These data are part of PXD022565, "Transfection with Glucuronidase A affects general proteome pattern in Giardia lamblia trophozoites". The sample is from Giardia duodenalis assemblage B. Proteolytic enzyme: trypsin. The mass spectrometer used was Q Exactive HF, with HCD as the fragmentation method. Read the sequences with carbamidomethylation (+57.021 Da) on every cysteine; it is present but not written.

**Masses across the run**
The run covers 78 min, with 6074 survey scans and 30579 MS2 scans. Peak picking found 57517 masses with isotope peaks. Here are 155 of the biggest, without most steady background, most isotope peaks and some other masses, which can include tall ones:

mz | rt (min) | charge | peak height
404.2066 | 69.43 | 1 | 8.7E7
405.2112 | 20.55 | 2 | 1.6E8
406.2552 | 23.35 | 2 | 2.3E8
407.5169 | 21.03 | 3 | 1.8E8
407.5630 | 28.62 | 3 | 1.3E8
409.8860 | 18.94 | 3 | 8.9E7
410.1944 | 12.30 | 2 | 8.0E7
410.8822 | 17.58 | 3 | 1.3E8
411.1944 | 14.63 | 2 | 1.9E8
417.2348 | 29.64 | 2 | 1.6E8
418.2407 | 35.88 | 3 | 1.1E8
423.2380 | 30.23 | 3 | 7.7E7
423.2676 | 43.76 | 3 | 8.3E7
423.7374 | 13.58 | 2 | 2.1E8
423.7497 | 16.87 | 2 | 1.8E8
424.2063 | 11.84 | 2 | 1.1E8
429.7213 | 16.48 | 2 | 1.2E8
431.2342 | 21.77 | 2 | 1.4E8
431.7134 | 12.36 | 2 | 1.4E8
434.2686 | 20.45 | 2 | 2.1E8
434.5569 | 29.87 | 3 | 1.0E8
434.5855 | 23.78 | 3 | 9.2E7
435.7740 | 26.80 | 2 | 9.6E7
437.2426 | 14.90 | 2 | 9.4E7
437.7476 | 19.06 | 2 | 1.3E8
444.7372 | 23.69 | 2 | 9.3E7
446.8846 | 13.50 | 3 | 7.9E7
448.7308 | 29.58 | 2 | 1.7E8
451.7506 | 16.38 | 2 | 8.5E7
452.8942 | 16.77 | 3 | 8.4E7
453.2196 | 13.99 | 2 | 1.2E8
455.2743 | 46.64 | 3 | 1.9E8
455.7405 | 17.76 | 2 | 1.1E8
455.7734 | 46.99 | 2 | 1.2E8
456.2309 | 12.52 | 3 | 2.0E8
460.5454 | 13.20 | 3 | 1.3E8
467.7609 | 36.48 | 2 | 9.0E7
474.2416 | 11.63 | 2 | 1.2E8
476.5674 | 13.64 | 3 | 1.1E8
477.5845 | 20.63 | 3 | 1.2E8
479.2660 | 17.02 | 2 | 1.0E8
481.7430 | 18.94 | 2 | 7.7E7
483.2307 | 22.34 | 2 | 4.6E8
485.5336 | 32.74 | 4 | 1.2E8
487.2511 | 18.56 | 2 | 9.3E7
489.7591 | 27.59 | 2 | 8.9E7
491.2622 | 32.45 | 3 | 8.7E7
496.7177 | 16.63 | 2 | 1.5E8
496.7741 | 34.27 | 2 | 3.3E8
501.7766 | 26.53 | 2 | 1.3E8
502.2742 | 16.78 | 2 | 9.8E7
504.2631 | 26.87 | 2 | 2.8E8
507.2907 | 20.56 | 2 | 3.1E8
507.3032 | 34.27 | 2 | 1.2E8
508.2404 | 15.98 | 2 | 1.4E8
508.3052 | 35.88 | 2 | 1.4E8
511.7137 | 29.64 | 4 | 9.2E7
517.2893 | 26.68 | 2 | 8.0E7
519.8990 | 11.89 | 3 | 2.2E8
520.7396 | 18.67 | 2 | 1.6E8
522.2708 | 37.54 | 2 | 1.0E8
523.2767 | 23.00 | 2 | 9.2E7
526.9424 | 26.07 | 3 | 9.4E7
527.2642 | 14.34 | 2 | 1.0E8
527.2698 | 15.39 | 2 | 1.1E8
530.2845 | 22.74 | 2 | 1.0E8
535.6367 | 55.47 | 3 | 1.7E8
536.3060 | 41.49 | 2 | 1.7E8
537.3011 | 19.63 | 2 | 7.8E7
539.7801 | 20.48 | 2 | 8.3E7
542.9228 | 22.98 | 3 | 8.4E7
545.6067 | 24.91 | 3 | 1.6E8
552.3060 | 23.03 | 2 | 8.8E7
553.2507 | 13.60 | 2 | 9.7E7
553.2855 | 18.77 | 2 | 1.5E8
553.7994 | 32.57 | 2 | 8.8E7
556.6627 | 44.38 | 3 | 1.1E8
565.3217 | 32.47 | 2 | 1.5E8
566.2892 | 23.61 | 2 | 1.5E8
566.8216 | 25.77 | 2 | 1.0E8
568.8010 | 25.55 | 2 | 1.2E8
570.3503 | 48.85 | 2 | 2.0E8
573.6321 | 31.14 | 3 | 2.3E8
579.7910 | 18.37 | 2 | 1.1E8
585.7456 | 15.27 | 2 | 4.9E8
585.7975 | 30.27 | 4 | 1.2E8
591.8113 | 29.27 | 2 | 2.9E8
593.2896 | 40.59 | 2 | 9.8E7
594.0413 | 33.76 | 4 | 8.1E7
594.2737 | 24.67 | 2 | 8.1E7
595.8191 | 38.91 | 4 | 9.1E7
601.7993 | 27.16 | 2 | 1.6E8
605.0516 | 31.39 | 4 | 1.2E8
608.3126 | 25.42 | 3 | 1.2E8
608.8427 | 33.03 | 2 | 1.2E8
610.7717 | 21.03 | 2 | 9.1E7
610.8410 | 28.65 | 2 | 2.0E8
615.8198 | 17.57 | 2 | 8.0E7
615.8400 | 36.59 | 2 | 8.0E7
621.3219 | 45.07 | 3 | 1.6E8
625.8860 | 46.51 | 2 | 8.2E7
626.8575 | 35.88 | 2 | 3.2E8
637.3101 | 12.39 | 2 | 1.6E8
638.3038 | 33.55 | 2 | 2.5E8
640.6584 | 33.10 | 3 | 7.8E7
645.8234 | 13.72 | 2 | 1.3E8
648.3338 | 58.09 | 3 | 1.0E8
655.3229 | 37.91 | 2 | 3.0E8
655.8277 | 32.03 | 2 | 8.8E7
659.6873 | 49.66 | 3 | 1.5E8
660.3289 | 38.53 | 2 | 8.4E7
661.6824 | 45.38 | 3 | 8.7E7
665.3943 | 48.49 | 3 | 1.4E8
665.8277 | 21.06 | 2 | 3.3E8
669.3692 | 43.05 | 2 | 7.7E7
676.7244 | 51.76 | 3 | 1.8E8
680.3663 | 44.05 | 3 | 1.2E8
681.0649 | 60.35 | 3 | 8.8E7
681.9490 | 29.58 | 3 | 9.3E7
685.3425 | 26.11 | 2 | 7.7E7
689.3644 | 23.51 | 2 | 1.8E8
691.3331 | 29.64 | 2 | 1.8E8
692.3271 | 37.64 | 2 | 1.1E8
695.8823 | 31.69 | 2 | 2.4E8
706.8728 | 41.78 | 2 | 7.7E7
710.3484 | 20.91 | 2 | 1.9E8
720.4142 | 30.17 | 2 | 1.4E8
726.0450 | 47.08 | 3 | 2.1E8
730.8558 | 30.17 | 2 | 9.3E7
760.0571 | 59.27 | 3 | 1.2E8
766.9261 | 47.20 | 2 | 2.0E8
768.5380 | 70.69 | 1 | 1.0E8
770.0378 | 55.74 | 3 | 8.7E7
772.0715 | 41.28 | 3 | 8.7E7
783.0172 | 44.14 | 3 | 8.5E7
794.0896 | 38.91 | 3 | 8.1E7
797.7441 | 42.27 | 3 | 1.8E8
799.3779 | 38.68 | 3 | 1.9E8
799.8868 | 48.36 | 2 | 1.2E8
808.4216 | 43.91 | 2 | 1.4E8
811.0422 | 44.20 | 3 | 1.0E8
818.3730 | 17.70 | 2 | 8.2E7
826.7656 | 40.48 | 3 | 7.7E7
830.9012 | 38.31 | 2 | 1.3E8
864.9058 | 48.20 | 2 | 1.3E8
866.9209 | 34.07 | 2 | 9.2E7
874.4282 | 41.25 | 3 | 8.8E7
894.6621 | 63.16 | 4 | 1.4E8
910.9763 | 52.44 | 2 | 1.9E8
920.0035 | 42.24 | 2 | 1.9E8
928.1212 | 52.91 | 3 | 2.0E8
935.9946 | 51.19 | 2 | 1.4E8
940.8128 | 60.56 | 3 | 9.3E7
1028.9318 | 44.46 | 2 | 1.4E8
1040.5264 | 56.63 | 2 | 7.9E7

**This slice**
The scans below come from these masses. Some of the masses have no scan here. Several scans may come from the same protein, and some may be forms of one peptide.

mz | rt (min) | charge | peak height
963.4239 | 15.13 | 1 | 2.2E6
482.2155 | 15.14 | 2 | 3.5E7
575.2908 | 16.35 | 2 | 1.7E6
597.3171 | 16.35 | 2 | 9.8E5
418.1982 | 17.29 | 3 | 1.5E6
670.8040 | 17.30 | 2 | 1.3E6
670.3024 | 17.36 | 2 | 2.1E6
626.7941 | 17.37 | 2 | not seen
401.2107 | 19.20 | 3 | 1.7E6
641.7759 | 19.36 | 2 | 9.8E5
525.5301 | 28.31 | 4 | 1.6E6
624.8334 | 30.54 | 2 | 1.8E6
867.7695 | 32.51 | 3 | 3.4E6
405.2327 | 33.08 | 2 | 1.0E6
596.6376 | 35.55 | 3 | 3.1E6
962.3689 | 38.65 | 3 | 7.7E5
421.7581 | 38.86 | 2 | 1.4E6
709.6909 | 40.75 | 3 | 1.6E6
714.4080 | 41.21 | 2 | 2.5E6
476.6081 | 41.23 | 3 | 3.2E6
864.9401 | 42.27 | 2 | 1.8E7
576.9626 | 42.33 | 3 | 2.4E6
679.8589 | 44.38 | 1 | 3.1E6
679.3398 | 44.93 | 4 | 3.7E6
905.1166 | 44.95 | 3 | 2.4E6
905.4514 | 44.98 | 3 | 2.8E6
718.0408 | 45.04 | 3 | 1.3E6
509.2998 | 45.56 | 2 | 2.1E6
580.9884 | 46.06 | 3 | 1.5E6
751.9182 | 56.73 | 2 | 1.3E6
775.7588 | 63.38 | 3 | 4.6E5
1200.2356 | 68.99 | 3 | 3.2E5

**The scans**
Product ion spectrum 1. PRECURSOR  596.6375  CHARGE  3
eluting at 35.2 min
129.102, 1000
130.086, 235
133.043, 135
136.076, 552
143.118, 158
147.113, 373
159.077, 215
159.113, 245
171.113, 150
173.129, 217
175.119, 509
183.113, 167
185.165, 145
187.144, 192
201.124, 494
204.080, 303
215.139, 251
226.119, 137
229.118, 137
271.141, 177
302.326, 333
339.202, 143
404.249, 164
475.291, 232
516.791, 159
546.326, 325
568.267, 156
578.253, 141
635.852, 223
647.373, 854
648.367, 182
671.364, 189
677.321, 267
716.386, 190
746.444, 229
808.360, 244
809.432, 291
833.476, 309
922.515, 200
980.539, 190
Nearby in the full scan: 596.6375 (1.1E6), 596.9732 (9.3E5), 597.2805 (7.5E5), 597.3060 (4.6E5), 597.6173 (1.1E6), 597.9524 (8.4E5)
Identified fragments: 129.102 (y(1)-H2O) | 647.373 (y(7)) | 147.113 (y(1)) | 546.326 (y(6)) | 833.476 (y(9)) | 677.321 (b(6)) | 159.113 (y(3)²⁺) | 808.360 (b(7)) | 130.086 (y(1)-NH3) | 475.291 (y(5)) | 746.444 (y(8)) | 980.539 (y(10)) | 404.249 (y(4))
Peptide call: FKESNAMFSVTAASAVK
Assignment confidence: secure, 99%

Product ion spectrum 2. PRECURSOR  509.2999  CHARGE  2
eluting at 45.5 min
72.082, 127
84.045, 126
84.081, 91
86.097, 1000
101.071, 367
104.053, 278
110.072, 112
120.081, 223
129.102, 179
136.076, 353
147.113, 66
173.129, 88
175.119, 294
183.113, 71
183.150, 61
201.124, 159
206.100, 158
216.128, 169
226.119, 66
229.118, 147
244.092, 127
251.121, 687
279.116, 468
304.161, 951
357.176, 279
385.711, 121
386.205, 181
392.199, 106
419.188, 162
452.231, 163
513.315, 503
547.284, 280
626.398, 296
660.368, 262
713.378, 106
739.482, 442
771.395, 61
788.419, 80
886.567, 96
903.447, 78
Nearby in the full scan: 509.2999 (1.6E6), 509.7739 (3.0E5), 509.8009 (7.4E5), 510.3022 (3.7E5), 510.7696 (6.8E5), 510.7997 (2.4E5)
Identified fragments: 86.097 (immonium L/I) | 251.121 (a(2)) | 513.315 (y(4)) | 279.116 (b(2)) | 739.482 (y(6)) | 101.071 (immonium Q) | 626.398 (y(5)) | 175.119 (y(1)) | 104.053 (immonium M) | 120.081 (immonium F) | 84.045 (immonium Q-NH3) | 392.199 (b(3)) | 226.119 (int PQ)
Peptide call: MFILPQIR
Assignment confidence: secure, 99%
Protein: Glutaredoxin-related protein (QR46_3783, A0A132NQ53)

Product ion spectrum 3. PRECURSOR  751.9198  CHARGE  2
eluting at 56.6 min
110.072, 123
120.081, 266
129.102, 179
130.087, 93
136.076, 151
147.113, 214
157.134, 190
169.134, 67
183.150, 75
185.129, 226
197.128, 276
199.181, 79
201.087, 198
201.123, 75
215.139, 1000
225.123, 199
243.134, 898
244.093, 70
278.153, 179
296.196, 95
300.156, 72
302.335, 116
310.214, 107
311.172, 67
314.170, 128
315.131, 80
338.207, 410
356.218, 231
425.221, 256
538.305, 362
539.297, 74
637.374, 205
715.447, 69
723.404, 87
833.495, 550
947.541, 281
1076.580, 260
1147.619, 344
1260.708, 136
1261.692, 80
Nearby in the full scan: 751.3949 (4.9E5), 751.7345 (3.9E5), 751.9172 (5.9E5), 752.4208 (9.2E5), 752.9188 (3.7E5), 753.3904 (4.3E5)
Identified fragments: 215.139 (a(2)) | 243.134 (b(2)) | 833.495 (y(7)) | 338.207 (b(3)-H2O) | 538.305 (y(4)) | 1147.619 (y(10)) | 947.541 (y(8)) | 197.128 (int PV) | 120.081 (immonium F) | 1076.580 (y(9)) | 425.221 (y(3)) | 356.218 (b(3)) | 185.129 (int LA) | 147.113 (y(1)) | 637.374 (y(5)) | 225.123 (b(2)-H2O) | 201.087 (int AE) | 157.134 (int LA-CO) | 129.102 (y(1)-H2O) | 278.153 (y(2)) | 1260.708 (y(11)) | 314.170 (int LAE) | 296.196 (int PVV) | 130.087 (y(1)-NH3) | 315.131 (int AEN) | 244.093 (int EN) | 169.134 (int PV-CO) | 311.172 (int NPV)
Peptide call: ELLAENPVVLFMK
Assignment confidence: secure, 99%
Protein: Glutaredoxin-related protein (QR46_3783, A0A132NQ53)

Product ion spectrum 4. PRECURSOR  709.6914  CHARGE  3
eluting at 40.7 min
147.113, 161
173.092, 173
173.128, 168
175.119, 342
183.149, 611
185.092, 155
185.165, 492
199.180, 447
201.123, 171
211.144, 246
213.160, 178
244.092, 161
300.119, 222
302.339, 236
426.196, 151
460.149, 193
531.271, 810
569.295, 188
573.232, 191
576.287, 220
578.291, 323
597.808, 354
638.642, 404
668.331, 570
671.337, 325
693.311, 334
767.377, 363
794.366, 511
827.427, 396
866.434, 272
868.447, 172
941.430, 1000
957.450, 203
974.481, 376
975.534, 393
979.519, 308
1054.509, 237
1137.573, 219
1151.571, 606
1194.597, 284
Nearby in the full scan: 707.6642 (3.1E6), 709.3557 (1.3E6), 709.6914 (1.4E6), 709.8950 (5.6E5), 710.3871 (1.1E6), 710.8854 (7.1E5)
Identified fragments: 941.430 (y(8)) | 1151.571 (y(10)) | 794.366 (y(7)) | 827.427 (b(9)) | 974.481 (b(10)) | 175.119 (y(1)) | 693.311 (y(6)) | 578.291 (y(5)) | 1054.509 (y(9)) | 576.287 (y(10)²⁺) | 957.450 (b(10)-NH3) | 173.092 (b(2))
Peptide call: TADKPGSVAFPIFTDTNSTR selected as M+2
Assignment confidence: probable, 90%

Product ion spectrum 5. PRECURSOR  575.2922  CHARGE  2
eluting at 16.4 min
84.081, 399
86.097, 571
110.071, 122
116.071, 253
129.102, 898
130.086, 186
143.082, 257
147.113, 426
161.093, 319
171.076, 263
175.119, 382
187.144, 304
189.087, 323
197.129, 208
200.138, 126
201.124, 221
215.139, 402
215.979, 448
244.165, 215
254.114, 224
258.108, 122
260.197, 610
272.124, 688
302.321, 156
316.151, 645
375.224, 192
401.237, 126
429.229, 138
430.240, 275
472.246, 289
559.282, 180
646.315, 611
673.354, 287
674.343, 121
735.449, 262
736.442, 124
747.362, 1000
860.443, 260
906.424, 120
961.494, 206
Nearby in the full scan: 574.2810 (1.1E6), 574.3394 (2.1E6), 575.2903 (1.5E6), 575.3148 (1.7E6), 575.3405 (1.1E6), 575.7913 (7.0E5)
Identified fragments: 747.362 (y(7)) | 272.124 (b(3)-H2O) | 646.315 (y(6)) | 86.097 (immonium L/I) | 215.139 (int TL) | 175.119 (y(1)) | 189.087 (b(2)) | 161.093 (a(2)) | 187.144 (int TL-CO) | 472.246 (y(9)-H2O²⁺) | 430.240 (y(4)) | 171.076 (b(2)-H2O) | 860.443 (y(8)) | 197.129 (int TL-H2O) | 961.494 (y(9)) | 559.282 (y(5))
Peptide call: STTLTSESPAR
Assignment confidence: secure, 99%

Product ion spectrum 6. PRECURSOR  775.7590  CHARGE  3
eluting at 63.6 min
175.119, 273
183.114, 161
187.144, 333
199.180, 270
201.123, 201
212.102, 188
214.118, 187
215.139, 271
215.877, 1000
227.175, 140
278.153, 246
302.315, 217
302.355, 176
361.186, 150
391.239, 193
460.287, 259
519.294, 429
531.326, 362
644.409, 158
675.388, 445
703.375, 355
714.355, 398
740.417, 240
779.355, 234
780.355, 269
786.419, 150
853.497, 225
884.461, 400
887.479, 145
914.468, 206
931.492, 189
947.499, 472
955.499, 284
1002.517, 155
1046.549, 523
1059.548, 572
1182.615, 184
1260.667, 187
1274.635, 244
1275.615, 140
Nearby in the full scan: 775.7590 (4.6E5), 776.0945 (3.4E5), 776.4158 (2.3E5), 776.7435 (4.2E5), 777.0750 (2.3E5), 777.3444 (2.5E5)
Identified fragments: 1059.548 (y(10)) | 531.326 (y(5)) | 175.119 (y(1)) | 199.180 (a(2)) | 460.287 (y(4)) | 1274.635 (y(12)) | 740.417 (b(7)) | 853.497 (b(8)) | 644.409 (y(6)) | 1002.517 (y(9)) | 887.479 (y(8)) | 227.175 (b(2))
Peptide call: ILEGLVDIVVSQGDENLAATLR
Assignment confidence: secure, 99%

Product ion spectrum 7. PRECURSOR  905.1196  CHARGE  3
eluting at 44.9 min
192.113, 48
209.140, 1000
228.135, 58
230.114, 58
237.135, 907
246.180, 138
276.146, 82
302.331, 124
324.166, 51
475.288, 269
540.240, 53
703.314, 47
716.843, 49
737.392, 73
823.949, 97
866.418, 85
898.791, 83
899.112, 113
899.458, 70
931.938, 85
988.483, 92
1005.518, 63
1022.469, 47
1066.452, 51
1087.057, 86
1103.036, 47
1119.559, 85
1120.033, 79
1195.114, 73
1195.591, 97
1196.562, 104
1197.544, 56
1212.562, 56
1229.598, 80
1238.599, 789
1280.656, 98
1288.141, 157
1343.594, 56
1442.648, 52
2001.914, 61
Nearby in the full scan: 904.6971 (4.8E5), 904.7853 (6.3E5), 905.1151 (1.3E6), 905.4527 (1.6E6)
Identified fragments: 209.140 (a(2)) | 237.135 (b(2)) | 1238.599 (y(21)²⁺) | 475.288 (y(4)) | 1288.141 (y(22)²⁺) | 246.180 (y(2)) | 899.112 (parent-NH3³⁺) | 1280.656 (y(11)) | 823.949 (y(14)²⁺) | 988.483 (b(17)²⁺) | 1087.057 (y(18)²⁺) | 931.938 (b(16)²⁺) | 866.418 (b(15)²⁺) | 898.791 (parent-H2O³⁺) | 1229.598 (y(21)-H2O²⁺) | 1195.114 (y(20)²⁺) | 737.392 (y(6)) | 1005.518 (y(17)²⁺) | 230.114 (int TQ) | 228.135 (int QV) | 540.240 (b(5)) | 324.166 (b(3)) | 1066.452 (b(9)) | 716.843 (b(12)²⁺) | 703.314 (b(6))
Peptide call: HVSSEYTFDRPIPTTMIFDTQVK selected as M+1
Assignment confidence: secure, 99%

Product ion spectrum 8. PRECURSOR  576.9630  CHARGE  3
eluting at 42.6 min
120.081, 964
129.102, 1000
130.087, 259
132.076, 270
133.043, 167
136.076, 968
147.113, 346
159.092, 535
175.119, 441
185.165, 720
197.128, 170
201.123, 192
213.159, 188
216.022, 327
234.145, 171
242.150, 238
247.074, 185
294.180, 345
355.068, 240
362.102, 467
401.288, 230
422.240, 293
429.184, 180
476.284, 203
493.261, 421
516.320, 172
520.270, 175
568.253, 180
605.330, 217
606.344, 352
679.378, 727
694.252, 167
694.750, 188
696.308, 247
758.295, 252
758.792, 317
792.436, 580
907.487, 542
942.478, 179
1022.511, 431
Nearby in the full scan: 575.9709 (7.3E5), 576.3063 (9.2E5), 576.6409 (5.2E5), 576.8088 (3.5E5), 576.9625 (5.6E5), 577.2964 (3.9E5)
Identified fragments: 129.102 (y(1)-H2O) | 679.378 (y(12)²⁺) | 792.436 (y(7)) | 159.092 (immonium W) | 493.261 (y(5)) | 606.344 (y(6)) | 147.113 (y(1)) | 294.180 (int PPV) | 422.240 (int PPVQ) | 130.087 (y(1)-NH3) | 696.308 (b(6)) | 568.253 (b(5)) | 234.145 (y(2)) | 133.043 (immonium C(cam))
Peptide call: NCPPVQLQWISTASK
Assignment confidence: secure, 99%

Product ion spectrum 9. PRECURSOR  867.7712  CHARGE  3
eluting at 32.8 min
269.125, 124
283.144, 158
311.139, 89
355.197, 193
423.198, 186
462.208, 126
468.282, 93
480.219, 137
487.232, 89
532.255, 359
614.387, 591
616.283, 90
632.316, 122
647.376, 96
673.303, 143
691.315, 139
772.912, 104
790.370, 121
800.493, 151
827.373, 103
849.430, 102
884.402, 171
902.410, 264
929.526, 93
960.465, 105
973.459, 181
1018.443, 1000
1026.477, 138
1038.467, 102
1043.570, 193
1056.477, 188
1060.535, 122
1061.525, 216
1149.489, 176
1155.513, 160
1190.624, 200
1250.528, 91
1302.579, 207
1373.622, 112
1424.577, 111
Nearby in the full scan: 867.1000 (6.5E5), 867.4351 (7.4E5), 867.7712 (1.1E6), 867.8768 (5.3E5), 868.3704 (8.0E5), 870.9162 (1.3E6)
Identified fragments: no ion series assigned
Peptide call: not identified

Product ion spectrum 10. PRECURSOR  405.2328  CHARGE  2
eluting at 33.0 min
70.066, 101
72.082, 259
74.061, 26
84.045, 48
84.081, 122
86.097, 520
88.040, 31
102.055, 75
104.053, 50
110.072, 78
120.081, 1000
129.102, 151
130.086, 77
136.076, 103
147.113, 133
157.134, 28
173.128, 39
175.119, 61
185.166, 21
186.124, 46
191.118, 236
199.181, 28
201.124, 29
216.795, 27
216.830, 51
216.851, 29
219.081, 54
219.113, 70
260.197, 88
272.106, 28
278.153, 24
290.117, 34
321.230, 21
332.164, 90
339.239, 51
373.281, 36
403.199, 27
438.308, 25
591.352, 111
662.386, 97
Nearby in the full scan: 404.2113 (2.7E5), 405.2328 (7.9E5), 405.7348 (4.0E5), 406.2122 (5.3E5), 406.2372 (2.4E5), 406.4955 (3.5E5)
Identified fragments: 120.081 (immonium F) | 86.097 (immonium L/I) | 191.118 (a(2)) | 129.102 (y(1)-H2O) | 147.113 (y(1)) | 84.081 (immonium K-NH3) | 591.352 (y(5)) | 662.386 (y(6)) | 332.164 (int SML) | 260.197 (y(2)) | 130.086 (y(1)-NH3) | 219.113 (b(2)) | 219.081 (int SM) | 104.053 (immonium M) | 373.281 (y(3)) | 290.117 (int ASM) | 272.106 (int ASM-H2O) | 403.199 (int ASML) | 278.153 (a(3))
Peptide call: FASMLLK
Assignment confidence: secure, 99%
Protein: Glutaredoxin-related protein (QR46_3783, A0A132NQ53)

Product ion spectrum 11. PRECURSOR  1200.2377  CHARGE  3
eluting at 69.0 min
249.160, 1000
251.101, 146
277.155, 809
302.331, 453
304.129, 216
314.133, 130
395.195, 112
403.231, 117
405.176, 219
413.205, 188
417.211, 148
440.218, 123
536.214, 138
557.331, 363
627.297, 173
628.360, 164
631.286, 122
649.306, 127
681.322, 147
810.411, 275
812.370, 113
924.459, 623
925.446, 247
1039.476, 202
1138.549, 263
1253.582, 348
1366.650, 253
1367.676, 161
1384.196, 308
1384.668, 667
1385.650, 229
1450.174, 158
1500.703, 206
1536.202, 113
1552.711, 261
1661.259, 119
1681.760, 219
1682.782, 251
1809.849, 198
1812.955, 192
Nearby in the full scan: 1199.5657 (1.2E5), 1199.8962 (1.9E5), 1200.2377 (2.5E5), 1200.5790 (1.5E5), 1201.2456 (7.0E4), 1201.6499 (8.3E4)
Identified fragments: 249.160 (a(2)) | 277.155 (b(2)) | 924.459 (y(7)) | 1253.582 (y(10)) | 810.411 (y(6)) | 1138.549 (y(9)) | 1366.650 (y(11)) | 1385.650 (b(24)-NH3²⁺) | 1681.760 (y(13)) | 1039.476 (y(8)) | 1809.849 (y(14)) | 413.205 (int PSEV) | 627.297 (y(10)²⁺) | 681.322 (b(6)-H2O) | 251.101 (int YS) | 314.133 (int PSE) | 440.218 (b(3)) | 403.231 (y(3)) | 812.370 (b(7)-H2O)
Peptide call: YLYSATMPSEVVDTMVKEWLDVDNPYFVER selected as M+2
Assignment confidence: probable, 90%

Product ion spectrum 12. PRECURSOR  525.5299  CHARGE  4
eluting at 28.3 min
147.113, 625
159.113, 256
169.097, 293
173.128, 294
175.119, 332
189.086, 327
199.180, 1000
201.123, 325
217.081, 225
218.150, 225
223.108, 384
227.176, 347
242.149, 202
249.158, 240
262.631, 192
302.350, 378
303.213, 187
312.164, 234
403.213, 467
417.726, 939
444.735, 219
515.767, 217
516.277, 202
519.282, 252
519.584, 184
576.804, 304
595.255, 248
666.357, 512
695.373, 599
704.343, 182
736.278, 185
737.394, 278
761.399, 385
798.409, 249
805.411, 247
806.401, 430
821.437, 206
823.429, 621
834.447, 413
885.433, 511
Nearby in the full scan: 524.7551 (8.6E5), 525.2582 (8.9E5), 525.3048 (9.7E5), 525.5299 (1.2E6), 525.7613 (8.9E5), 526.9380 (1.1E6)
Identified fragments: 147.113 (y(1)) | 761.399 (y(6)) | 576.804 (b(10)²⁺) | 519.282 (b(9)²⁺) | 312.164 (b(5)²⁺) | 262.631 (b(4)²⁺)
Peptide call: RTEHVITSLDSVDEIKEK
Assignment confidence: probable, 90%

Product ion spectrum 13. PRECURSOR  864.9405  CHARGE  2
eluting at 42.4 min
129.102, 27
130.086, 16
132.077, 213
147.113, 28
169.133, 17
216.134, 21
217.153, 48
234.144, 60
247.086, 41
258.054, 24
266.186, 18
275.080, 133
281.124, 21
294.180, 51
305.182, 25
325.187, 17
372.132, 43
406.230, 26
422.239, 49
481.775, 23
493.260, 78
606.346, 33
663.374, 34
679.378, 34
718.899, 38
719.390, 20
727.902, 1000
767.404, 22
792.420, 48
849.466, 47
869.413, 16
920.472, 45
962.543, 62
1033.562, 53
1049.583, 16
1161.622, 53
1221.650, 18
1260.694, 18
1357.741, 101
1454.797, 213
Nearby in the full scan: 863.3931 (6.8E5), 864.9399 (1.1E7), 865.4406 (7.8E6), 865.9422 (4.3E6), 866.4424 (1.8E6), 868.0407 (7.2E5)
Same neutral mass as scan 8, in a different charge state and at about the same time. The peaks in common include scan 8's y(1), y(2), y(5), y(6), y(7) and y(12)²⁺.
Identified fragments: 727.902 (y(13)²⁺) | 1454.797 (y(13)) | 275.080 (b(2)) | 1357.741 (y(12)) | 493.260 (y(5)) | 234.144 (y(2)) | 1161.622 (y(10)) | 1033.562 (y(9)) | 294.180 (int PPV) | 422.239 (int PPVQ) | 792.420 (y(7)) | 920.472 (y(8)) | 372.132 (b(3)) | 247.086 (a(2)) | 718.899 (y(13)-H2O²⁺) | 679.378 (y(12)²⁺) | 606.346 (y(6)) | 147.113 (y(1)) | 129.102 (y(1)-H2O) | 406.230 (y(4)) | 305.182 (y(3)) | 258.054 (b(2)-NH3) | 216.134 (y(2)-H2O) | 719.390 (y(13)-NH3²⁺) | 1260.694 (y(11)) | 325.187 (int PVQ) | 130.086 (y(1)-NH3)
Peptide call: NCPPVQLQWISTASK
Assignment confidence: secure, 99%

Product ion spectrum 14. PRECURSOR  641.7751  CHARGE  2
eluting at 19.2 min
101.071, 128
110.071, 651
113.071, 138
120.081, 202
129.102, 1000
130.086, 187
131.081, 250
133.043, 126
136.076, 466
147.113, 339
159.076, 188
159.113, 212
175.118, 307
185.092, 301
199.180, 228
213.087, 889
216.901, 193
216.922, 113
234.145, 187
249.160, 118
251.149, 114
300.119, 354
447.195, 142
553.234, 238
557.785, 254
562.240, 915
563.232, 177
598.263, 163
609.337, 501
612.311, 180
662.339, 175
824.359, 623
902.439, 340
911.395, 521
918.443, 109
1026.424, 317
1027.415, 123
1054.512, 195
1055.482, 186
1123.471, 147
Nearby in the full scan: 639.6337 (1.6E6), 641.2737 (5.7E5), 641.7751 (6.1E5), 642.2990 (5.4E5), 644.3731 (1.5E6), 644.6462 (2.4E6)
Identified fragments: 129.102 (y(1)-H2O) | 562.240 (y(10)²⁺) | 824.359 (y(7)) | 911.395 (y(8)) | 300.119 (int PDS) | 147.113 (y(1)) | 1026.424 (y(9)) | 131.081 (a(2)) | 553.234 (y(10)-H2O²⁺) | 120.081 (immonium F) | 159.076 (b(2)) | 234.145 (y(2)) | 130.086 (y(1)-NH3) | 598.263 (y(5)) | 1123.471 (y(10)) | 447.195 (y(8)-H2O²⁺) | 133.043 (immonium C(cam))
Peptide call: GTPDSPECGFSK selected as M+1
Assignment confidence: secure, 99%
Protein: Glutaredoxin-related protein (QR46_3783, A0A132NQ53)

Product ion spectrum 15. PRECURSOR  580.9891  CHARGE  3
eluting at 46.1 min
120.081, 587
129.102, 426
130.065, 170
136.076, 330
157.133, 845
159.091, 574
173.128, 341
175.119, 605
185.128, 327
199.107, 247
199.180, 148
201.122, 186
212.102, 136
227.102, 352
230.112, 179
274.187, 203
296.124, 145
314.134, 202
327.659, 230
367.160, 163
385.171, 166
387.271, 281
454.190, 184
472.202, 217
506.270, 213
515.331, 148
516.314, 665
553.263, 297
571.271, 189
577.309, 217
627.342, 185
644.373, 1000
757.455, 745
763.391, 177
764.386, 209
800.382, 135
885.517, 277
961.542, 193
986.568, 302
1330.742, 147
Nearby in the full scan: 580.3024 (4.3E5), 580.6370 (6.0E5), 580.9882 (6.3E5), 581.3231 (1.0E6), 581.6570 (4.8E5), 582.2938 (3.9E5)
Identified fragments: 644.373 (y(5)) | 157.133 (a(2)) | 757.455 (y(6)) | 516.314 (y(4)) | 175.119 (y(1)) | 227.102 (int PE) | 173.128 (int VT-CO) | 185.128 (b(2)) | 986.568 (y(8)) | 387.271 (y(3)) | 885.517 (y(7)) | 199.107 (int PE-CO) | 472.202 (int PESAS) | 274.187 (y(2)) | 314.134 (int PES) | 571.271 (int PESASV) | 201.122 (int VT) | 627.342 (y(5)-NH3) | 230.112 (int TQ) | 385.171 (int PESA) | 1330.742 (y(12)) | 296.124 (int PES-H2O) | 212.102 (int TQ-H2O)
Peptide call: ALPESASVTQLQELVR
Assignment confidence: secure, 99%

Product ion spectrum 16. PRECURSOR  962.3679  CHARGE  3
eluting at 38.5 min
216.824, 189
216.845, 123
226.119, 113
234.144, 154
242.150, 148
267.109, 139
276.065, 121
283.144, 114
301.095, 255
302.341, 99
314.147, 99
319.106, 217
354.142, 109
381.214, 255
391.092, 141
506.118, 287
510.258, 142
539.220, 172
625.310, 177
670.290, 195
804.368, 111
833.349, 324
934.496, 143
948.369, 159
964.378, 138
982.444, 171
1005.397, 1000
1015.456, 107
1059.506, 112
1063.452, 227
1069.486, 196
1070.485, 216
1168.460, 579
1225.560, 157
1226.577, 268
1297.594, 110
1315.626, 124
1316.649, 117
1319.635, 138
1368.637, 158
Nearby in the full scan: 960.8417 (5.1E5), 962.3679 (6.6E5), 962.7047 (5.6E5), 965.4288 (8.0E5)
Identified fragments: 1005.397 (y(8)) | 1168.460 (y(9)) | 833.349 (y(6)) | 506.118 (int CDDD) | 301.095 (b(3)-H2O) | 381.214 (y(3)) | 1063.452 (b(9)) | 319.106 (b(3)) | 670.290 (y(5)) | 948.369 (y(7)) | 234.144 (y(2)) | 510.258 (y(4)) | 391.092 (int CDD) | 964.378 (b(8)) | 276.065 (int CD) | 804.368 (b(7))
Peptide call: GTCIDKECVCDDDFYGDYCEFSK selected as M+2
Assignment confidence: secure, 99%

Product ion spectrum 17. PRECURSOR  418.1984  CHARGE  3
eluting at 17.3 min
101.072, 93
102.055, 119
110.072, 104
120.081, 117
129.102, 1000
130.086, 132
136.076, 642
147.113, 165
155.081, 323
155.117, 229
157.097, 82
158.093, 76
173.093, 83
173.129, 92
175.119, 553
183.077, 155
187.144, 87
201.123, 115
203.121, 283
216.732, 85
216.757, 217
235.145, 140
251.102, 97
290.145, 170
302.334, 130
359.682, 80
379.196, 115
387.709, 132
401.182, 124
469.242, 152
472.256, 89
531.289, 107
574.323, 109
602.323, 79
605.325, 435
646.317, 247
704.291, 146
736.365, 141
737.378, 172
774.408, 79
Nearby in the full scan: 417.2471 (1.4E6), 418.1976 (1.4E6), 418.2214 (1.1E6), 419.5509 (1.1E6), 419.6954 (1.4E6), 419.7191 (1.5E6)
Identified fragments: 136.076 (immonium Y) | 175.119 (y(1)) | 646.317 (y(5)) | 290.145 (y(2)) | 183.077 (b(2)-H2O) | 469.242 (y(7)²⁺) | 704.291 (b(6)-H2O) | 387.709 (y(6)²⁺) | 401.182 (y(3)-NH3) | 102.055 (a(1)) | 379.196 (y(6)-NH3²⁺) | 531.289 (y(4)) | 101.072 (immonium Q) | 173.093 (a(2)) | 774.408 (y(6)) | 158.093 (y(1)-NH3)
Peptide call: EADYKDLQDR
Assignment confidence: secure, 99%

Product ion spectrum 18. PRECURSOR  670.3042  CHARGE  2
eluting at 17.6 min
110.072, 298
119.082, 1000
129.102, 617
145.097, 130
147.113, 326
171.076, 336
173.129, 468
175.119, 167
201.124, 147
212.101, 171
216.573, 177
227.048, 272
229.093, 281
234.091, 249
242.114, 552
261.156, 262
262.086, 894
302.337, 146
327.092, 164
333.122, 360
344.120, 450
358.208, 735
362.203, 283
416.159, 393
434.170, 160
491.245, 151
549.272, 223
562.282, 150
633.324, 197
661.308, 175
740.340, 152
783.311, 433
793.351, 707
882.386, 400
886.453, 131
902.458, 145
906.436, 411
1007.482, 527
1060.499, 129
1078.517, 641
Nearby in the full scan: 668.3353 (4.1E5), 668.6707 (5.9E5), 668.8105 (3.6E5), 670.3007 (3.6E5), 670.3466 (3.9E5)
Identified fragments: 262.086 (b(2)) | 793.351 (y(7)) | 1078.517 (y(10)) | 129.102 (y(1)-H2O) | 1007.482 (y(9)) | 906.436 (y(8)) | 416.159 (b(4)-H2O) | 333.122 (b(3)) | 147.113 (y(1)) | 362.203 (y(3)) | 261.156 (y(2)) | 234.091 (a(2)) | 633.324 (y(6)) | 434.170 (b(4)) | 491.245 (y(4)) | 562.282 (y(5)) | 1060.499 (y(10)-H2O)
Peptide call: TCATICAAETNK
Assignment confidence: secure, 99%

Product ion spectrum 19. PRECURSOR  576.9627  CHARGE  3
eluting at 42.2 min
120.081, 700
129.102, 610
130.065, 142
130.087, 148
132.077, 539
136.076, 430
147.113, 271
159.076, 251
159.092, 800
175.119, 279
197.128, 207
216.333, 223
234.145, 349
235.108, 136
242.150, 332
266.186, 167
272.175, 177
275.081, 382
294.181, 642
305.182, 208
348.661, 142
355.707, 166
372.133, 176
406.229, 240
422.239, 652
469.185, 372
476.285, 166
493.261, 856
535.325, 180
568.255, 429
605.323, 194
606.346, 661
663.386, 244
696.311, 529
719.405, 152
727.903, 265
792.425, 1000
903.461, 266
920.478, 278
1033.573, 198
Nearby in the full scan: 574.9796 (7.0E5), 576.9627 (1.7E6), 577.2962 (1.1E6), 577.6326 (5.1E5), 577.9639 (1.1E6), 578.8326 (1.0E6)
Same neutral mass as scan 13, at another charge and at about the same time. Shared peaks include scan 13's y(3), y(4), y(5), y(6), y(7), y(8), y(9) and y(13)²⁺.
Identified fragments: 792.425 (y(7)) | 493.261 (y(5)) | 159.092 (immonium W) | 606.346 (y(6)) | 422.239 (int PPVQ) | 294.181 (int PPV) | 129.102 (y(1)-H2O) | 696.311 (b(6)) | 568.255 (b(5)) | 275.081 (b(2)) | 469.185 (b(4)) | 234.145 (y(2)) | 242.150 (int QL) | 920.478 (y(8)) | 147.113 (y(1)) | 903.461 (y(8)-NH3) | 727.903 (y(13)²⁺) | 159.076 (int AS) | 663.386 (int PPVQLQ) | 406.229 (y(4)) | 305.182 (y(3)) | 197.128 (int PV) | 1033.573 (y(9)) | 535.325 (int PPVQL) | 372.133 (b(3)) | 130.087 (y(1)-NH3)
Peptide call: NCPPVQLQWISTASK
Assignment confidence: secure, 99%

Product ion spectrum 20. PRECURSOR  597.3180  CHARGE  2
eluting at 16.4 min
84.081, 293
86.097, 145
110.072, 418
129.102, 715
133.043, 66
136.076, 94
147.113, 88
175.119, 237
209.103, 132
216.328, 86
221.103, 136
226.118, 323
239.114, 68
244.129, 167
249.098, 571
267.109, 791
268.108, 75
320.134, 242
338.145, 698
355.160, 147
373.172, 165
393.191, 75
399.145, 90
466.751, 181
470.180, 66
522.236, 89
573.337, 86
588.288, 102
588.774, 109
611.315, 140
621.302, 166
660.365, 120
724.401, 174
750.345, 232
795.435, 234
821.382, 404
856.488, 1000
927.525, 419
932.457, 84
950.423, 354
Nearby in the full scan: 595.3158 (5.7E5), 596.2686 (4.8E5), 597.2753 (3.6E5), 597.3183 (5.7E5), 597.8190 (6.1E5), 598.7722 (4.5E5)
Identified fragments: 856.488 (y(8)) | 267.109 (b(2)) | 338.145 (b(3)) | 249.098 (b(2)-H2O) | 927.525 (y(9)) | 110.072 (immonium H) | 320.134 (b(3)-H2O) | 175.119 (y(1)) | 621.302 (b(6)) | 209.103 (int HA) | 660.365 (y(6)) | 573.337 (y(5)) | 239.114 (a(2))
Peptide call: EHAPVSPVTTR
Assignment confidence: secure, 99%
Probably co-isolated: CTHALYVSSR, charge 2, m/z 597.29; its peaks: 399.145 (b(3)) | 470.180 (b(4)) | 611.315 (y(5)) | 724.401 (y(6)) | 795.435 (y(7))

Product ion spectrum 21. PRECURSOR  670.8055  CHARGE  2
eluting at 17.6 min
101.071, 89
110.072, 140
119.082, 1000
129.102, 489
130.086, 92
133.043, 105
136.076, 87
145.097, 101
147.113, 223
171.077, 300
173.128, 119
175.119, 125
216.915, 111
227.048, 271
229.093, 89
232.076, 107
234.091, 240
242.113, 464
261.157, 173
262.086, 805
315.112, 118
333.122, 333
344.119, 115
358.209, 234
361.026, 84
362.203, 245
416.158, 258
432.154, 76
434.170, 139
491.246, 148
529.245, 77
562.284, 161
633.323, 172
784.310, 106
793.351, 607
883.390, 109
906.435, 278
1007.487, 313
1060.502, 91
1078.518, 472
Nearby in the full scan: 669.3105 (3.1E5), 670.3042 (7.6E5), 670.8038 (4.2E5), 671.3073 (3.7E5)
Identified fragments: 262.086 (b(2)) | 793.351 (y(7)) | 129.102 (y(1)-H2O) | 1078.518 (y(10)) | 333.122 (b(3)) | 1007.487 (y(9)) | 906.435 (y(8)) | 416.158 (b(4)-H2O) | 362.203 (y(3)) | 234.091 (a(2)) | 147.113 (y(1)) | 261.157 (y(2)) | 633.323 (y(6)) | 562.284 (y(5)) | 491.246 (y(4)) | 434.170 (b(4)) | 315.112 (b(3)-H2O) | 232.076 (int CA) | 133.043 (immonium C(cam)) | 130.086 (y(1)-NH3) | 1060.502 (y(10)-H2O) | 529.245 (b(5)-H2O) | 432.154 (int CAAE)
Peptide call: TCATICAAETNK selected as M+1
Assignment confidence: secure, 99%

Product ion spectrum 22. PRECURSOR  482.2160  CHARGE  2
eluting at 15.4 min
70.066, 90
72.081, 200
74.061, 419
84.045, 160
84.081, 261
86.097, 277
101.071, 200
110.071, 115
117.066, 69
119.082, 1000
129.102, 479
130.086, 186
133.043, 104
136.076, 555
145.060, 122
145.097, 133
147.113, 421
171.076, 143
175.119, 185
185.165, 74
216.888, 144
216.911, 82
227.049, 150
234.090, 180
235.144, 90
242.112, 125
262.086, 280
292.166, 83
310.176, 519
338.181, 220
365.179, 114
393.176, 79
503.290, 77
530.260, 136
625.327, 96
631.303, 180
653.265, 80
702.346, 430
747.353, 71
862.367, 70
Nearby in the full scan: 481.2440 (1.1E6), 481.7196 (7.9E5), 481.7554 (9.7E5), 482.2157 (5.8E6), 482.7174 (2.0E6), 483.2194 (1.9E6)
Identified fragments: 136.076 (immonium Y) | 310.176 (y(2)) | 129.102 (y(1)-H2O) | 702.346 (y(6)) | 147.113 (y(1)) | 74.061 (a(1)) | 262.086 (b(2)) | 84.081 (immonium K-NH3) | 130.086 (y(1)-NH3) | 234.090 (a(2)) | 631.303 (y(5)) | 530.260 (y(4)) | 133.043 (immonium C(cam)) | 292.166 (y(2)-H2O) | 393.176 (int ATGY)
Peptide call: TCATGYYK
Assignment confidence: secure, 99%

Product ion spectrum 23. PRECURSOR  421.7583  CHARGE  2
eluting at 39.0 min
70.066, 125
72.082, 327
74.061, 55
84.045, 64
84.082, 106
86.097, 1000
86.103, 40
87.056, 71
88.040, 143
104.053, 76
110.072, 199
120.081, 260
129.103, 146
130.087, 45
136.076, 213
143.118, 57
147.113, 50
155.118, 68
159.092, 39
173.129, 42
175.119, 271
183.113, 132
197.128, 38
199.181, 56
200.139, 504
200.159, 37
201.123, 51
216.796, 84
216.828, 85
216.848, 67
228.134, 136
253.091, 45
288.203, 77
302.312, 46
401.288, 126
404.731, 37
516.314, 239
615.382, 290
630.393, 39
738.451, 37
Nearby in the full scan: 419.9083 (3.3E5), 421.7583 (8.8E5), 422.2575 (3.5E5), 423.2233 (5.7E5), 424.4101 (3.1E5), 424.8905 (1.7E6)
Identified fragments: 86.097 (immonium L/I) | 200.139 (a(2)) | 72.082 (immonium V) | 615.382 (y(5)) | 175.119 (y(1)) | 516.314 (y(4)) | 88.040 (immonium D) | 228.134 (b(2)) | 401.288 (y(3)) | 288.203 (y(2)) | 87.056 (a(1))
Peptide call: NLVDILR
Assignment confidence: probable, 85%
Other contenders: INVEVIR [outside chance, 15%]

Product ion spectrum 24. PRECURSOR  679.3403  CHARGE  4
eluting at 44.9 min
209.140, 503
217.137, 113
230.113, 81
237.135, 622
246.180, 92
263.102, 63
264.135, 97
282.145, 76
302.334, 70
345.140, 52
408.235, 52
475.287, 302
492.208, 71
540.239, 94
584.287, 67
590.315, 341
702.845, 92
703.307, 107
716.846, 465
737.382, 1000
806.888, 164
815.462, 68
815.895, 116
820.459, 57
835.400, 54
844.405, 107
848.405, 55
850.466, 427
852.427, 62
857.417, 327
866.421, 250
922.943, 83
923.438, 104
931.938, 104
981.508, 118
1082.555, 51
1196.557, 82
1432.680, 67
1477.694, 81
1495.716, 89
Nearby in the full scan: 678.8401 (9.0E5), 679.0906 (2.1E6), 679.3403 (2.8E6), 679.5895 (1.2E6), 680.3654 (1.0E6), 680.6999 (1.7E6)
Identified fragments: 737.382 (y(6)) | 237.135 (b(2)) | 209.140 (a(2)) | 716.846 (b(12)²⁺) | 850.466 (y(7)) | 590.315 (y(5)) | 857.417 (b(15)-H2O²⁺) | 475.287 (y(4)) | 866.421 (b(15)²⁺) | 806.888 (b(14)-H2O²⁺) | 981.508 (y(8)) | 815.895 (b(14)²⁺) | 703.307 (b(6)) | 931.938 (b(16)²⁺) | 923.438 (b(16)-NH3²⁺) | 540.239 (b(5)) | 246.180 (y(2)) | 922.943 (b(16)-H2O²⁺) | 230.113 (int TQ) | 492.208 (int FDTQ) | 1432.680 (b(12)) | 263.102 (int FD) | 345.140 (int DTQ) | 1082.555 (y(9))
Peptide call: HVSSEYTFDRPIPTTMIFDTQVK selected as M+2
Assignment confidence: secure, 99%

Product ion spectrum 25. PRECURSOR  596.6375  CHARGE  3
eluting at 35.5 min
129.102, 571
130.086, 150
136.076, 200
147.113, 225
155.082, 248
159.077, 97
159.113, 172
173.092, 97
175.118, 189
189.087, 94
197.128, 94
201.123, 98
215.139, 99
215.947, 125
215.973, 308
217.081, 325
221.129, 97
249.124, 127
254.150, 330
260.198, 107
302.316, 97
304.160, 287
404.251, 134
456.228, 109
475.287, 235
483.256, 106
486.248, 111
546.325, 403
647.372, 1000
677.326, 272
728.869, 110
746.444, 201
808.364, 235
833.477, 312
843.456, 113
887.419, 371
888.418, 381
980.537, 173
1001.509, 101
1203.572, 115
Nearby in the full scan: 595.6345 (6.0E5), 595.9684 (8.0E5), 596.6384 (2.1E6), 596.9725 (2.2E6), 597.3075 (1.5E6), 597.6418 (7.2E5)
Same precursor as scan 1 and at about the same time. Recurring here: scan 1's y(3)²⁺, y(4), y(5), y(6), y(7), y(8), y(9) and y(10).
Identified fragments: 647.372 (y(7)) | 129.102 (y(1)-H2O) | 546.325 (y(6)) | 217.081 (int ES) | 833.477 (y(9)) | 677.326 (b(6)) | 155.082 (int TA-H2O) | 808.364 (b(7)) | 475.287 (y(5)) | 147.113 (y(1)) | 746.444 (y(8)) | 980.537 (y(10)) | 159.113 (y(3)²⁺) | 130.086 (y(1)-NH3) | 404.251 (y(4)) | 201.123 (int VT) | 173.092 (int TA) | 159.077 (int AS) | 189.087 (int ES-CO)
Peptide call: FKESNAMFSVTAASAVK
Assignment confidence: secure, 99%

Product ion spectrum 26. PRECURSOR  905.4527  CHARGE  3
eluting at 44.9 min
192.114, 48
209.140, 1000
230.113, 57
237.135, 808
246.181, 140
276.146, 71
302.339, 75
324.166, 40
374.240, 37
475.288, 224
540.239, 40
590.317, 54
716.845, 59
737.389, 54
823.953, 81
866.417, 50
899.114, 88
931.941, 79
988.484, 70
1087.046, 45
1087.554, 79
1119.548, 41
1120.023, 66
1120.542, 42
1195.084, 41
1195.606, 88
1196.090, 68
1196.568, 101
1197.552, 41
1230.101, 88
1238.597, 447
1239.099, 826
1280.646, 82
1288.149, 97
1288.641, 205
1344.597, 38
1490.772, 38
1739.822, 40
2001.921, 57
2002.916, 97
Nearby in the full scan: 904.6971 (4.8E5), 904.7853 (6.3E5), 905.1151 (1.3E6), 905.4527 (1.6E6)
Identified fragments: 209.140 (a(2)) | 1239.099 (y(21)²⁺ iso1) | 237.135 (b(2)) | 1238.597 (y(21)²⁺) | 475.288 (y(4)) | 1288.641 (y(22)²⁺ iso1) | 246.181 (y(2)) | 1288.149 (y(22)²⁺) | 899.114 (parent-NH3³⁺) | 1230.101 (y(21)-NH3²⁺) | 1280.646 (y(11)) | 823.953 (y(14)²⁺) | 931.941 (b(16)²⁺) | 1087.554 (y(18)²⁺ iso1) | 988.484 (b(17)²⁺) | 716.845 (b(12)²⁺) | 230.113 (int TQ) | 590.317 (y(5)) | 737.389 (y(6)) | 866.417 (b(15)²⁺) | 1087.046 (y(18)²⁺) | 1119.548 (b(19)²⁺) | 1195.084 (y(20)²⁺) | 324.166 (b(3)) | 540.239 (b(5)) | 1490.772 (y(13)) | 374.240 (y(3))
Peptide call: HVSSEYTFDRPIPTTMIFDTQVK selected as M+2
Assignment confidence: secure, 99%

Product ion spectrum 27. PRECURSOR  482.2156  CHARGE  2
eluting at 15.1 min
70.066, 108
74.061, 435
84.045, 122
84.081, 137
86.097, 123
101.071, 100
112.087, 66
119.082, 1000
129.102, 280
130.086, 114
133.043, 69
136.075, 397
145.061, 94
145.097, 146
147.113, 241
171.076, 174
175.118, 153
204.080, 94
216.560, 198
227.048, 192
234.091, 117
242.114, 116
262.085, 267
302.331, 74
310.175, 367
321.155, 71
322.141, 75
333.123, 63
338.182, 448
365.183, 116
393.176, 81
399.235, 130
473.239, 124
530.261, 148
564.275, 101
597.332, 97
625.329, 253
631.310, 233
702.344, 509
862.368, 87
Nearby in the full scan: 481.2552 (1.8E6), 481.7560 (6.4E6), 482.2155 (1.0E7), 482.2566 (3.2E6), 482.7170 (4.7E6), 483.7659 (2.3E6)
The same precursor as scan 22 and at about the same time. Shared peaks include scan 22's b(2), y(1), y(2), y(4), y(5) and y(6).
Identified fragments: 702.344 (y(6)) | 74.061 (a(1)) | 136.075 (immonium Y) | 310.175 (y(2)) | 129.102 (y(1)-H2O) | 262.085 (b(2)) | 147.113 (y(1)) | 631.310 (y(5)) | 530.261 (y(4)) | 84.081 (immonium K-NH3) | 473.239 (y(3)) | 234.091 (a(2)) | 130.086 (y(1)-NH3) | 862.368 (y(7)) | 393.176 (int ATGY) | 322.141 (int TGY) | 133.043 (immonium C(cam)) | 333.123 (b(3))
Peptide call: TCATGYYK
Assignment confidence: secure, 99%

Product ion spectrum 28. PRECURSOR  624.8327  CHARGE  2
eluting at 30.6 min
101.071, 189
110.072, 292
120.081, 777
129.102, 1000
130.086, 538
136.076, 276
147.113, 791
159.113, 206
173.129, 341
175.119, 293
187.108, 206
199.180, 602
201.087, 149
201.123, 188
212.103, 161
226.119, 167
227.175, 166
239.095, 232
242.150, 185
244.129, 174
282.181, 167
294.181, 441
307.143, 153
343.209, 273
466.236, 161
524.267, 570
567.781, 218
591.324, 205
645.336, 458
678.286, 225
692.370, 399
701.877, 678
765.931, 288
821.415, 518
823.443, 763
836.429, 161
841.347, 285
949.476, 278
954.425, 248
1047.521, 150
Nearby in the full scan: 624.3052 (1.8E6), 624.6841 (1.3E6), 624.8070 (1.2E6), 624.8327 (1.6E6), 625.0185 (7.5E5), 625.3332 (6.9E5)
Identified fragments: 120.081 (immonium F) | 821.415 (y(7)) | 692.370 (y(6)) | 175.119 (y(1)) | 949.476 (y(8)) | 343.209 (y(3)) | 159.113 (a(2)) | 187.108 (b(2)) | 591.324 (y(5)) | 101.071 (immonium Q) | 282.181 (b(3)-H2O) | 466.236 (y(8)-H2O²⁺)
Peptide call: VSLQETTFPAR
Assignment confidence: secure, 99%

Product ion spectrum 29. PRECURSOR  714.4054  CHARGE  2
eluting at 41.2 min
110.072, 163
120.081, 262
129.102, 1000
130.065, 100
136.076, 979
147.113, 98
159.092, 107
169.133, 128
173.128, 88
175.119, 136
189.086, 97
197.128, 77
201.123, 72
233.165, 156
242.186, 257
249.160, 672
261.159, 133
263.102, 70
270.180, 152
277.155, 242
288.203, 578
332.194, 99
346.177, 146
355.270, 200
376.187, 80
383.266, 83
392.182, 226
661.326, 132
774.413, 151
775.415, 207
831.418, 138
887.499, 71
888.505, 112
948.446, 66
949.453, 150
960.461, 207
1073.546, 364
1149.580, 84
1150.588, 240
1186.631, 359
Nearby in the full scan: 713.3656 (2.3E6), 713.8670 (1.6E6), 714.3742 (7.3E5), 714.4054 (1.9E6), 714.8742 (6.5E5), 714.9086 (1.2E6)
Identified fragments: 288.203 (y(2)) | 1073.546 (y(9)) | 1186.631 (y(10)) | 242.186 (b(2)) | 960.461 (y(8)) | 355.270 (b(3)) | 831.418 (y(7)) | 175.119 (y(1))
Peptide call: IKILEDEIADLR
Assignment confidence: secure, 99%

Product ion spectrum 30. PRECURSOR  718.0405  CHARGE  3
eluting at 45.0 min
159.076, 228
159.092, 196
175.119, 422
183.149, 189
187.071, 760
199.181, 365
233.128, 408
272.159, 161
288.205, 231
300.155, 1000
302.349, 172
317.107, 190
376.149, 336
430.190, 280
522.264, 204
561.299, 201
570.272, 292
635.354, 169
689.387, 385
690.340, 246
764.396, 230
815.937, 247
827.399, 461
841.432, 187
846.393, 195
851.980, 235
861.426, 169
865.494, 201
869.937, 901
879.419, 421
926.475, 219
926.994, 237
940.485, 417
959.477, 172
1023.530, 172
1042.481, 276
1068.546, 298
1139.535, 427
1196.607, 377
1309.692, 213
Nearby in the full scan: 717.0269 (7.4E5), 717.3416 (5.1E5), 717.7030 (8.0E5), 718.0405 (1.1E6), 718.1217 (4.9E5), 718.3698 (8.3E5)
Identified fragments: 300.155 (b(3)) | 869.937 (y(16)²⁺) | 187.071 (b(2)) | 827.399 (y(7)) | 175.119 (y(1)) | 940.485 (y(8)) | 1196.607 (y(10)) | 1068.546 (y(9)) | 690.340 (y(6)) | 288.205 (y(2)) | 159.076 (a(2)) | 926.475 (y(17)²⁺) | 1309.692 (y(11)) | 561.299 (y(5)) | 317.107 (int GGSD) | 841.432 (y(15)²⁺) | 861.426 (y(16)-NH3²⁺) | 272.159 (a(3))
Peptide call: GELIGGSDIIQQLHESGELR selected as M+1
Assignment confidence: secure, 99%
Protein: Glutaredoxin-related protein (QR46_3783, A0A132NQ53)

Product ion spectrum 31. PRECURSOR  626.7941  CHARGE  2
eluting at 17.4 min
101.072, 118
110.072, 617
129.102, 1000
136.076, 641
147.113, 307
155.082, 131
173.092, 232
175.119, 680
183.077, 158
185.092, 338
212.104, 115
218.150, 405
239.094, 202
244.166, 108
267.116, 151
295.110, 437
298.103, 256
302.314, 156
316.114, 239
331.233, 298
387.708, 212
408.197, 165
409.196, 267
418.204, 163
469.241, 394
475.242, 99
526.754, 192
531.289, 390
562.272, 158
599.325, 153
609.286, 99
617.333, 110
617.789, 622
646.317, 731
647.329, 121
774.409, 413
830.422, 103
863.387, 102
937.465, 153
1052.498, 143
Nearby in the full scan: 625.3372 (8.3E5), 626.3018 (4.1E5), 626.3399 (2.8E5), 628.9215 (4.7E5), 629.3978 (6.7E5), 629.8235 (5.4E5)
The same neutral mass as scan 17, in a different charge state and at about the same time. Shared peaks include scan 17's y(1), y(4), y(5), y(6), y(6)²⁺ and y(7)²⁺.
Identified fragments: 646.317 (y(5)) | 175.119 (y(1)) | 136.076 (immonium Y) | 617.789 (parent-H2O²⁺) | 774.409 (y(6)) | 469.241 (y(7)²⁺) | 531.289 (y(4)) | 298.103 (b(3)-H2O) | 316.114 (b(3)) | 173.092 (a(2)) | 387.708 (y(6)²⁺) | 526.754 (y(8)²⁺) | 418.204 (y(3)) | 562.272 (y(9)²⁺) | 183.077 (b(2)-H2O) | 937.465 (y(7)) | 1052.498 (y(8)) | 101.072 (immonium Q)
Peptide call: EADYKDLQDR
Assignment confidence: secure, 99%

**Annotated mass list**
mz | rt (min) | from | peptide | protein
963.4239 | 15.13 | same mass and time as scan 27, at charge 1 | TCATGYYK | -
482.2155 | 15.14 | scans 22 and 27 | TCATGYYK | -
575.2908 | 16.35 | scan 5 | STTLTSESPAR | -
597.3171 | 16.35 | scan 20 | EHAPVSPVTTR | -
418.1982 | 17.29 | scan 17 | EADYKDLQDR | -
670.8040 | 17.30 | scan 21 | TCATICAAETNK selected as M+1 | -
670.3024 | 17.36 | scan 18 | TCATICAAETNK | -
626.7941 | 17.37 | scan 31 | EADYKDLQDR | -
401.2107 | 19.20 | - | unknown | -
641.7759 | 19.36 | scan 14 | GTPDSPECGFSK selected as M+1 | Glutaredoxin-related protein (A0A132NQ53)
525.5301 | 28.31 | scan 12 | RTEHVITSLDSVDEIKEK | -
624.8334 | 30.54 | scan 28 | VSLQETTFPAR | -
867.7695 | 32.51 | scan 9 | unknown | -
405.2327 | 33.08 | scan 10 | FASMLLK | Glutaredoxin-related protein (A0A132NQ53)
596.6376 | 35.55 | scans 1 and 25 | FKESNAMFSVTAASAVK | -
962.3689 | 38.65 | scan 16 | GTCIDKECVCDDDFYGDYCEFSK selected as M+2 | -
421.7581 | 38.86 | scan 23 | NLVDILR | -
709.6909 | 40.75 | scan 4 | TADKPGSVAFPIFTDTNSTR selected as M+2 | -
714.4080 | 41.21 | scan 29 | IKILEDEIADLR | -
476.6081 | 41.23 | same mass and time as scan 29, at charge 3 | IKILEDEIADLR | -
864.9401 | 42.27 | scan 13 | NCPPVQLQWISTASK | -
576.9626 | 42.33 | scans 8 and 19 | NCPPVQLQWISTASK | -
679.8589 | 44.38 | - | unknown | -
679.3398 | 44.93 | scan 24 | HVSSEYTFDRPIPTTMIFDTQVK selected as M+2 | -
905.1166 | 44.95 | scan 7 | HVSSEYTFDRPIPTTMIFDTQVK selected as M+1 | -
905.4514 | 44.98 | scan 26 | HVSSEYTFDRPIPTTMIFDTQVK selected as M+2 | -
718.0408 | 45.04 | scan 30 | GELIGGSDIIQQLHESGELR selected as M+1 | Glutaredoxin-related protein (A0A132NQ53)
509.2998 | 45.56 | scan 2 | MFILPQIR | Glutaredoxin-related protein (A0A132NQ53)
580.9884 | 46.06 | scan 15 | ALPESASVTQLQELVR | -
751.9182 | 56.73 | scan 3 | ELLAENPVVLFMK | Glutaredoxin-related protein (A0A132NQ53)
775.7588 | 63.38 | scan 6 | ILEGLVDIVVSQGDENLAATLR | -
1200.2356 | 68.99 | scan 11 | YLYSATMPSEVVDTMVKEWLDVDNPYFVER selected as M+2 | -

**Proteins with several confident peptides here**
- Scans 2, 3, 10, 14 and 30: 5 peptides of Glutaredoxin-related protein (QR46_3783, A0A132NQ53). These scans cover residues 172-211 and 248-267 of its 274 residues.